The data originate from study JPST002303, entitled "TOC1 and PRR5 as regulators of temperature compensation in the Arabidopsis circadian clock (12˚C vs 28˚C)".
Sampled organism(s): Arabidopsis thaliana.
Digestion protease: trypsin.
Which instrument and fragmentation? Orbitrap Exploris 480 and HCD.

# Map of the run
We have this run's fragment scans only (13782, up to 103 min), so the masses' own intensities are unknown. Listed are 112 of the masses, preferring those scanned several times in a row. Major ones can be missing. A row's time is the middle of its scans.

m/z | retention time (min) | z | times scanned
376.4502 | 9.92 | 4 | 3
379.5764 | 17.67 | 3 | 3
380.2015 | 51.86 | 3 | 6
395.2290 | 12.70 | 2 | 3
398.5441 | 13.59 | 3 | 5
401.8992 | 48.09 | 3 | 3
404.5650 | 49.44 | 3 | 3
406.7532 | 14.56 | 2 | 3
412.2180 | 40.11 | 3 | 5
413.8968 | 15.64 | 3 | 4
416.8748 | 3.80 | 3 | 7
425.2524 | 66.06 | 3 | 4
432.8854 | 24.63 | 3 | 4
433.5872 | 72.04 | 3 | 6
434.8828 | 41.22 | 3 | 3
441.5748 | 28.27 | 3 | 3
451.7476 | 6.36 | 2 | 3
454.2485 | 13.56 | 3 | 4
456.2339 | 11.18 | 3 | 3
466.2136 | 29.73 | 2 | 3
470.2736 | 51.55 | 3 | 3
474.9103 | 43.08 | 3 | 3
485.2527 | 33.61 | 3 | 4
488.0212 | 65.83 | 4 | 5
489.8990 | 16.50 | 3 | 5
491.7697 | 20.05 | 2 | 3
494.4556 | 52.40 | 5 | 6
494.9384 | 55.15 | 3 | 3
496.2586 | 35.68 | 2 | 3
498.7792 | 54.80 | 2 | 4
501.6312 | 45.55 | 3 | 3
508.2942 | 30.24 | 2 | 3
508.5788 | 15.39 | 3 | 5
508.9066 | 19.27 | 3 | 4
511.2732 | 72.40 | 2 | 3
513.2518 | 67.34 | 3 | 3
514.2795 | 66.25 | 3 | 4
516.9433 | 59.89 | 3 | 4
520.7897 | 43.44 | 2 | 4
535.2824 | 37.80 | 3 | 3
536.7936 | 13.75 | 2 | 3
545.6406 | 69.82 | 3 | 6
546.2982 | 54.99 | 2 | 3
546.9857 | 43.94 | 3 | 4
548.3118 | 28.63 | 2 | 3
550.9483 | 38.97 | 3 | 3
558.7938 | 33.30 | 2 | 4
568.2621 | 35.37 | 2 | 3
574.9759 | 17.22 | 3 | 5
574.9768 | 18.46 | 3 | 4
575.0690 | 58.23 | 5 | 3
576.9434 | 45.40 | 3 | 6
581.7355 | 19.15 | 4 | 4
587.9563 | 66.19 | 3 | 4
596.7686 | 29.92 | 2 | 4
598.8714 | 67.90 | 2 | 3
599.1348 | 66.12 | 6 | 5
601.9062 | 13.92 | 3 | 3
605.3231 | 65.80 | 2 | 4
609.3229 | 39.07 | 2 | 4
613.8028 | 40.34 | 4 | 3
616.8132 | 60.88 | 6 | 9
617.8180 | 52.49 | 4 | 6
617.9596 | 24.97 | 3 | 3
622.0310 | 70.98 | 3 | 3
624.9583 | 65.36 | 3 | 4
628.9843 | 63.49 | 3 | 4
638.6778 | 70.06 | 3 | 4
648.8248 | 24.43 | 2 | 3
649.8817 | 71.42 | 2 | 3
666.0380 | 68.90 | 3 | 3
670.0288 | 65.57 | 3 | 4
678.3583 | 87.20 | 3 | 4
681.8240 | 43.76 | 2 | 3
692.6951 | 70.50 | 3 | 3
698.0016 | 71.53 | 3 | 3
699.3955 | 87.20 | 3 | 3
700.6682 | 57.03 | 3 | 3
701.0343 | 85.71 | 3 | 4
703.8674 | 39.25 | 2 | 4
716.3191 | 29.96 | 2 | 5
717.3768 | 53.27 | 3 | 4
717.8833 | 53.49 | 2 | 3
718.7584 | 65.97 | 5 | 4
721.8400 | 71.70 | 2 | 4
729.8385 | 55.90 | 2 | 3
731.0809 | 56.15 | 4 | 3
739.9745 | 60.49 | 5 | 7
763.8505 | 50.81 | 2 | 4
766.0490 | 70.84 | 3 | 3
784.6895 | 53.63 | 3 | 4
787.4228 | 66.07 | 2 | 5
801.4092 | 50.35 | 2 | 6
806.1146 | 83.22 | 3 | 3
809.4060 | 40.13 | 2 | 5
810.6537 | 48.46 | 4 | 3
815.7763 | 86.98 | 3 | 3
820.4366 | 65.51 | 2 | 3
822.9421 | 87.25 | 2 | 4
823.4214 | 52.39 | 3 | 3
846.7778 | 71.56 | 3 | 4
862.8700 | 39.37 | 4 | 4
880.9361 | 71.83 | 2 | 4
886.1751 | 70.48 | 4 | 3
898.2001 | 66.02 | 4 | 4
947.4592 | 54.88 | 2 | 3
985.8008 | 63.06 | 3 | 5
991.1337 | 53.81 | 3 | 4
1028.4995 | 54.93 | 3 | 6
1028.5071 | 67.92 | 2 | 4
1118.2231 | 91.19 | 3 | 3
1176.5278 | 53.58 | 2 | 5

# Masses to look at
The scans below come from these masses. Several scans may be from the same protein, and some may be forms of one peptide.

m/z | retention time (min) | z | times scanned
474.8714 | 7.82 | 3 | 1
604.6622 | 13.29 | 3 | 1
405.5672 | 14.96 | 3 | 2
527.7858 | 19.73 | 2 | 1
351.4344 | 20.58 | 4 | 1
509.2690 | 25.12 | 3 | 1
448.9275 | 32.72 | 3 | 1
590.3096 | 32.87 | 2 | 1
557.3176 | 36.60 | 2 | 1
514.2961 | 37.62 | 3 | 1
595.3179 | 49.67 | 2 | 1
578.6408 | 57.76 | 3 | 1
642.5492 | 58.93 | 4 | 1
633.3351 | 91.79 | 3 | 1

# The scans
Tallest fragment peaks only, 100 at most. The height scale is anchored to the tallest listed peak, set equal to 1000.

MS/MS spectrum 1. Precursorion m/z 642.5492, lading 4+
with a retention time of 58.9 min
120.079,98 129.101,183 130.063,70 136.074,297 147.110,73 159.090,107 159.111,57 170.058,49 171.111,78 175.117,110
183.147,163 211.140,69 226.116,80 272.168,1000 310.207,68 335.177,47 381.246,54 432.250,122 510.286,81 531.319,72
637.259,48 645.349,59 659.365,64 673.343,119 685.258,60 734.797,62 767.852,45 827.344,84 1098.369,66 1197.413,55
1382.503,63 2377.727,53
Potential peptides:
  GAPIVAEYLGGAVNC[+57.0215]DAHHM[+15.9949]TDPR (uncertain)
Peak assignments: 175.117 is y1 | 272.168 is y2 | 685.258 is y11²⁺ | 734.797 is y12²⁺ | 827.344 is y15²⁺ | 226.116 is b3 | 171.111 is internal VA | 183.147 is internal PI-CO | 211.140 is internal PI | 310.207 is internal PIV | 381.246 is internal APIV | 510.286 is internal PIVAE | 136.074 is imm Y

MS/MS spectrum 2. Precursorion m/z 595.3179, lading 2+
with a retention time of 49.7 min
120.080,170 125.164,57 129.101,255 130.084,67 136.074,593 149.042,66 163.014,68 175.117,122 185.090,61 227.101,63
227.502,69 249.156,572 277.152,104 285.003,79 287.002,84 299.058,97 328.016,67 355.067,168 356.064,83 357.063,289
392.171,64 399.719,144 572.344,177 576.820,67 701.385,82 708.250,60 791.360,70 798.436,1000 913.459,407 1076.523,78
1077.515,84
Potential peptides:
  LYDPENAVLR (probable)
Peak assignments: 175.117 is y1 | 572.344 is y5 | 701.385 is y6 | 798.436 is y7 | 399.719 is y7²⁺ | 913.459 is y8 | 1076.523 is y9 | 277.152 is b2 | 249.156 is a2 | 227.101 is internal PE | 136.074 is imm Y

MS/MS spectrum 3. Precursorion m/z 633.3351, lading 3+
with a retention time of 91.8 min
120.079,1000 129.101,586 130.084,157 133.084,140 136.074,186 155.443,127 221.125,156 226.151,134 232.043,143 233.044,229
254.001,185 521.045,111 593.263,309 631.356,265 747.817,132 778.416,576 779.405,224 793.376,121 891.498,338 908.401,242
Potential peptides:
  RVDLFFLVDSIAQC[+57.0215]SK (probable)
Peak assignments: 593.263 is y5 | 793.376 is y7 | 908.401 is y8 | 631.356 is b5 | 778.416 is b6 | 891.498 is b7 | 129.101 is y1-H2O | 130.084 is y1-NH3 | 120.079 is b2-NH3²⁺

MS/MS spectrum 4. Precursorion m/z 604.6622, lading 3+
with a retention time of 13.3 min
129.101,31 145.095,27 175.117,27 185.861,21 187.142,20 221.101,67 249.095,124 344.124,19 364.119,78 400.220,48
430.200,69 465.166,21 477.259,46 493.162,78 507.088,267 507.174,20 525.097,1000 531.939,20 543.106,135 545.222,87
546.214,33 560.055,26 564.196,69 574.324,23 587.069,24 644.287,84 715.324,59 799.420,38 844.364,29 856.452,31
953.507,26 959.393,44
Potential peptides:
  ATGGNKTKTPGPGAQSALR (probable)
Peak assignments: 175.117 is y1 | 574.324 is y5 | 400.220 is y8²⁺ | 856.452 is y9 | 953.507 is y10 | 477.259 is y10²⁺ | 145.095 is a2

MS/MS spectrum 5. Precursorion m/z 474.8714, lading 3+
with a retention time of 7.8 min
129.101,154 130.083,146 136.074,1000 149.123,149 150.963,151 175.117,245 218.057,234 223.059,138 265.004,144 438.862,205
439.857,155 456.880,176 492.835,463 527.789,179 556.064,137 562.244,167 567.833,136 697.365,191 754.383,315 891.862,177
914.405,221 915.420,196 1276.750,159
Potential peptides:
  GC[+57.0215]YQC[+57.0215]GGSGHLAR (probable)
Peak assignments: 175.117 is y1 | 697.365 is y7 | 754.383 is y8 | 218.057 is b2 | 136.074 is imm Y

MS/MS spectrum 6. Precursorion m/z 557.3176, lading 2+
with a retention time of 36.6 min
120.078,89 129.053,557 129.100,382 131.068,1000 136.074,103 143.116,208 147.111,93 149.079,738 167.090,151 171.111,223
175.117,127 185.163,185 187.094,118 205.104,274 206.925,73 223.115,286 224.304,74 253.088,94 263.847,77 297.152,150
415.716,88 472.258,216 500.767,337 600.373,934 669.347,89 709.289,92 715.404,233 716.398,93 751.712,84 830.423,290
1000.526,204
Potential peptides:
  LGLDDPSKLR (secure)
Peak assignments: 175.117 is y1 | 600.373 is y5 | 715.404 is y6 | 830.423 is y7 | 415.716 is y7²⁺ | 472.258 is y8²⁺ | 1000.526 is y9 | 500.767 is y9²⁺ | 171.111 is b2 | 143.116 is a2

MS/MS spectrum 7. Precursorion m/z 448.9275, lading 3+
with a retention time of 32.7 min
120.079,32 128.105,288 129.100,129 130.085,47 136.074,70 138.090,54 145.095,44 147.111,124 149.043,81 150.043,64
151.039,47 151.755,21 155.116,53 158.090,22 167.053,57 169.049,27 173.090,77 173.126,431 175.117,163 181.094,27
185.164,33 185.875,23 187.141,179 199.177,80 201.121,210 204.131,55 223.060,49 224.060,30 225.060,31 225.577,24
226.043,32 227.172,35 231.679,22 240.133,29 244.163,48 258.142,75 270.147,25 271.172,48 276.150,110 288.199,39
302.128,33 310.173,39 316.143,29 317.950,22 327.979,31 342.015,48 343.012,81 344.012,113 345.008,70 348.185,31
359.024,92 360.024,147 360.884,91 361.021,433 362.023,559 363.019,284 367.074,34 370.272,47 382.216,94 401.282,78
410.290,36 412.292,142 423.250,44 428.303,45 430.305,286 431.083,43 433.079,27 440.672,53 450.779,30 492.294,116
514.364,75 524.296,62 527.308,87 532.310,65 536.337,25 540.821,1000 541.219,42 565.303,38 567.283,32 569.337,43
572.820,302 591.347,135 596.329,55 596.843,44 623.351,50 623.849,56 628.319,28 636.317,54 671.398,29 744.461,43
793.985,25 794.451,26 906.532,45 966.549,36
Potential peptides:
  VTPM[+15.9949]RTEIIIR (secure)
Peak assignments: 175.117 is y1 | 288.199 is y2 | 401.282 is y3 | 514.364 is y4 | 450.779 is y7²⁺ | 524.296 is y8²⁺ | 572.820 is y9²⁺ | 382.216 is y9³⁺ | 623.351 is y10²⁺ | 201.121 is b2 | 158.090 is y1-NH3 | 271.172 is y2-NH3 | 492.294 is y8-CH4SO²⁺ | 540.821 is y9-CH4SO²⁺ | 591.347 is y10-CH4SO²⁺ | 173.126 is a2 | 623.849 is y10²⁺ isotope

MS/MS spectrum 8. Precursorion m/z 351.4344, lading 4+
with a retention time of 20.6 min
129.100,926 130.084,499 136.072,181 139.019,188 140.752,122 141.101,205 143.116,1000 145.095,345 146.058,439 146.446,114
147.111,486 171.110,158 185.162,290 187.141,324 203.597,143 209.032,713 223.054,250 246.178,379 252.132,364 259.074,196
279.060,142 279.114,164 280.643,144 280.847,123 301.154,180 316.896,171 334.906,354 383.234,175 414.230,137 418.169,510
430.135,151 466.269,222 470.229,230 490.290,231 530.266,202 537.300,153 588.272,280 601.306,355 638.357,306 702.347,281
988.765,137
Potential peptides:
  C[+57.0215]KELGITAM[+15.9949]HVK (secure)
Peak assignments: 147.111 is y1 | 246.178 is y2 | 383.234 is y3 | 530.266 is y4 | 601.306 is y5 | 301.154 is y5²⁺ | 702.347 is y6 | 418.169 is b3 | 588.272 is b5 | 129.100 is y1-H2O | 130.084 is y1-NH3 | 466.269 is y4-CH4SO

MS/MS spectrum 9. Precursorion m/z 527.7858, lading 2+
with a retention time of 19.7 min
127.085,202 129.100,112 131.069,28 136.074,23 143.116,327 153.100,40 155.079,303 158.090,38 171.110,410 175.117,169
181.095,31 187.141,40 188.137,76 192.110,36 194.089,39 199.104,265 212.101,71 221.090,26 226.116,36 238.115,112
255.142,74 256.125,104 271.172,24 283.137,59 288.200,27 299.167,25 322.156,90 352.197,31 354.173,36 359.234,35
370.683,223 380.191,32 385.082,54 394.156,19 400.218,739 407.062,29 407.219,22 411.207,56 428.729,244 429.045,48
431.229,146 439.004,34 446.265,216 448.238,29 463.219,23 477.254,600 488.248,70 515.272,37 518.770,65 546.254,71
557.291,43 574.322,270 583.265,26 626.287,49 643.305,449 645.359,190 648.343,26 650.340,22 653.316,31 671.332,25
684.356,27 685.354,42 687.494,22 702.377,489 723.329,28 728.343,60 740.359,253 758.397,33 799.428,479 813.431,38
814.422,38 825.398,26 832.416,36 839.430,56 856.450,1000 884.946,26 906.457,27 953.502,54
Relative to scan 4, the neutral mass is about 757.41 Da lighter. The peaks in common include scan 4's y1, y5, y8²⁺, y9, y10 and y10²⁺.
Potential peptides:
  TPGPGAQSALR (secure)
Peak assignments: 175.117 is y1 | 288.200 is y2 | 359.234 is y3 | 446.265 is y4 | 574.322 is y5 | 645.359 is y6 | 702.377 is y7 | 799.428 is y8 | 400.218 is y8²⁺ | 856.450 is y9 | 428.729 is y9²⁺ | 953.502 is y10 | 477.254 is y10²⁺ | 199.104 is b2 | 256.125 is b3 | 158.090 is y1-NH3 | 271.172 is y2-NH3 | 557.291 is y5-NH3 | 685.354 is y7-NH3 | 839.430 is y9-NH3 | 181.095 is b2-H2O | 238.115 is b3-H2O | 463.219 is b6-H2O | 171.110 is a2 | 518.770 is precursor-H2O²⁺ | 127.085 is internal PG-CO | 155.079 is internal PG | 212.101 is internal GPG | 226.116 is internal PGA | 283.137 is internal GPGA | 354.173 is internal PGAQ

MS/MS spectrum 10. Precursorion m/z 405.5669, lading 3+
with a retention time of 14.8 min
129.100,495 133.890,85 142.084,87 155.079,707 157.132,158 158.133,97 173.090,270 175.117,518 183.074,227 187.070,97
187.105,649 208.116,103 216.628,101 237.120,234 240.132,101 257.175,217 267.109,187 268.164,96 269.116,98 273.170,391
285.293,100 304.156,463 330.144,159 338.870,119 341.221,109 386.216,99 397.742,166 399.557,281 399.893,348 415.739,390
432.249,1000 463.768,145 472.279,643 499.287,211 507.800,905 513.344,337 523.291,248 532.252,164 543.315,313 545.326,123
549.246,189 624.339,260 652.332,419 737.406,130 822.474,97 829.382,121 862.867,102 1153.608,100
Potential peptides:
  EAALREIKER (secure)
Peak assignments: 175.117 is y1 | 304.156 is y2 | 432.249 is y3 | 216.628 is y3²⁺ | 545.326 is y4 | 273.170 is y4²⁺ | 415.739 is y6²⁺ | 472.279 is y7²⁺ | 507.800 is y8²⁺ | 338.870 is y8³⁺ | 543.315 is y9²⁺ | 208.116 is y3-NH3²⁺ | 463.768 is y7-NH3²⁺ | 499.287 is y8-NH3²⁺ | 183.074 is b2-H2O | 523.291 is b5-H2O | 652.332 is b6-H2O | 173.090 is a2 | 399.557 is precursor-H2O³⁺ | 341.221 is internal ALR | 399.893 is precursor-H2O³⁺ isotope

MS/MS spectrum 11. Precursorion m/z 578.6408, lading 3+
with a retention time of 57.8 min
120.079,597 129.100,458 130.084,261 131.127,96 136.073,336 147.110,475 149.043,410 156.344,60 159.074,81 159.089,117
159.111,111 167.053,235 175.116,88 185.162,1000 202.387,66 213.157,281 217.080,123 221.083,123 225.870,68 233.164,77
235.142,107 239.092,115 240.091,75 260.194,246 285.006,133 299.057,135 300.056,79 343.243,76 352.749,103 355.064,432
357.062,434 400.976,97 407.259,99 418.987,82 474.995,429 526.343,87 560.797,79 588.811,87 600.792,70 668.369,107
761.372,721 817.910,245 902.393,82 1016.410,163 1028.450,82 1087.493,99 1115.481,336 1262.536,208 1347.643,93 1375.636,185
Potential peptides:
  VLSEEERAAENVFIK (probable)
Peak assignments: 147.110 is y1 | 260.194 is y2 | 407.259 is y3 | 588.811 is y10²⁺ | 761.372 is y13²⁺ | 817.910 is y14²⁺ | 213.157 is b2 | 129.100 is y1-H2O | 130.084 is y1-NH3 | 185.162 is a2 | 120.079 is imm F

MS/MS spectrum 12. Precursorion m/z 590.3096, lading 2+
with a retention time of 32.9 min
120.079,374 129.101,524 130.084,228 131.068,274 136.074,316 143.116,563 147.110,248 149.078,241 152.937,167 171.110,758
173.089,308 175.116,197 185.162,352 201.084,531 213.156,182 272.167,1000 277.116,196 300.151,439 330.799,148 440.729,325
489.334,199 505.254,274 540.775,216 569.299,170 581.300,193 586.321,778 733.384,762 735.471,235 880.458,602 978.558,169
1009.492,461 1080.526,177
Potential peptides:
  VAGRFSGTQEK (probable)
Peak assignments: 147.110 is y1 | 505.254 is y4 | 1009.492 is y9 | 1080.526 is y10 | 171.110 is b2 | 129.101 is y1-H2O | 130.084 is y1-NH3 | 143.116 is a2 | 581.300 is precursor-H2O²⁺ | 120.079 is imm F

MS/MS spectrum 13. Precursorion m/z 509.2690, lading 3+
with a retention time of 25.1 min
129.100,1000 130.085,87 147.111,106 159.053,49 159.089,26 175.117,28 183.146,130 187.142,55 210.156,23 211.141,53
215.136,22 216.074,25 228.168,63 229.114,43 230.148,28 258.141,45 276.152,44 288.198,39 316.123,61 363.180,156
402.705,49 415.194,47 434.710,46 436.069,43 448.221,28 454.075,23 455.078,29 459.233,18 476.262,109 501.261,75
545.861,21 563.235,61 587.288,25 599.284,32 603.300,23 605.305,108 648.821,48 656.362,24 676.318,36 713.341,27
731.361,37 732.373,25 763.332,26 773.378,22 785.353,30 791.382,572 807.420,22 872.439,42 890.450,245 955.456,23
Potential peptides:
  TKVELSHQDAELR (probable)
Peak assignments: 175.117 is y1 | 288.198 is y2 | 603.300 is y5 | 731.361 is y6 | 434.710 is y7²⁺ | 955.456 is y8 | 599.284 is y10²⁺ | 648.821 is y11²⁺ | 230.148 is b2 | 713.341 is y6-H2O
Probably mixed in: KVWEISEK, charge 2, m/z 509.78; its peaks: 147.111 is y1 | 228.168 is b2 | 276.152 is y2 | 363.180 is y3 | 476.262 is y4 | 605.305 is y5 | 791.382 is y6 | 872.439 is b7 | 890.450 is y7

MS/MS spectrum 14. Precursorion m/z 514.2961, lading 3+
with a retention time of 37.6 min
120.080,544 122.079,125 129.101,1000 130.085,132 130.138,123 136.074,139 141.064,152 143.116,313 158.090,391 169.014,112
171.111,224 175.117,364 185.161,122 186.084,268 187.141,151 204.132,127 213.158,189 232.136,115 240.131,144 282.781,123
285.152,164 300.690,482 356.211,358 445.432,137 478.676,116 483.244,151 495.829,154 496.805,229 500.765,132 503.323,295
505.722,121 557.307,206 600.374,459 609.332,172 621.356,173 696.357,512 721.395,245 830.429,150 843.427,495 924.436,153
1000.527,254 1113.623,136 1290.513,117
Against scan 6, this peptide measures about 427.25 Da heavier. Shared peaks include scan 6's y1, y5, y7, y9 and y9²⁺.
Potential peptides:
  VAEKLGLDDPSKLR (secure)
Peak assignments: 175.117 is y1 | 503.323 is y4 | 600.374 is y5 | 300.690 is y5²⁺ | 830.429 is y7 | 1000.527 is y9 | 500.765 is y9²⁺ | 1113.623 is y10 | 557.307 is y10²⁺ | 621.356 is y11²⁺ | 721.395 is y13²⁺ | 171.111 is b2 | 158.090 is y1-NH3 | 143.116 is a2

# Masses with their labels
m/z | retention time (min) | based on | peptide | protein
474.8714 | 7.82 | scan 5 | GC[+57.0215]YQC[+57.0215]GGSGHLAR | CSP1
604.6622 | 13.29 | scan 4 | ATGGNKTKTPGPGAQSALR | RPS14A (or a close relative)
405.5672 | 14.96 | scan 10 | EAALREIKER | RPL24A (or a close relative)
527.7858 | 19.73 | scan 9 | TPGPGAQSALR | RPS14A (or a close relative)
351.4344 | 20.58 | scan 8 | C[+57.0215]KELGITAM[+15.9949]HVK | RPS14A (or a close relative)
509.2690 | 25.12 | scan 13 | TKVELSHQDAELR | UBP13
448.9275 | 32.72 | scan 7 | VTPM[+15.9949]RTEIIIR | RPS3A (or a close relative)
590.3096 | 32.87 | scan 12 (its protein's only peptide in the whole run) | VAGRFSGTQEK | WLIM2B (rests on one peptide)
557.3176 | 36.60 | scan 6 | LGLDDPSKLR | UBP13 (or a close relative)
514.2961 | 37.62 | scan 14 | VAEKLGLDDPSKLR | UBP13 (or a close relative)
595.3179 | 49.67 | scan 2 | LYDPENAVLR | UBP13
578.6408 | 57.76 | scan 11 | VLSEEERAAENVFIK | At2g27730
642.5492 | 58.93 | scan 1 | GAPIVAEYLGGAVNC[+57.0215]DAHHM[+15.9949]TDPR (uncertain) | KAS1, if the peptide is right
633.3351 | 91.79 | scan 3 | RVDLFFLVDSIAQC[+57.0215]SK | HULK2 (or a close relative)

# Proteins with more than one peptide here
- Scans 2, 6, 13 and 14: 4 peptides of Ubiquitin C-terminal hydrolase 13 (UBP13, Q84WU2). These scans cover residues 697-706, 833-846 and 936-948 of its 1115 residues. 2 of the peptides could also come from a close relative.
- Scans 4, 8 and 9: 3 peptides of Small ribosomal subunit protein uS11z (RPS14A, Q9SIH0). These scans cover residues 84-95 and 98-116 of its 150 residues. Each could also come from a close relative.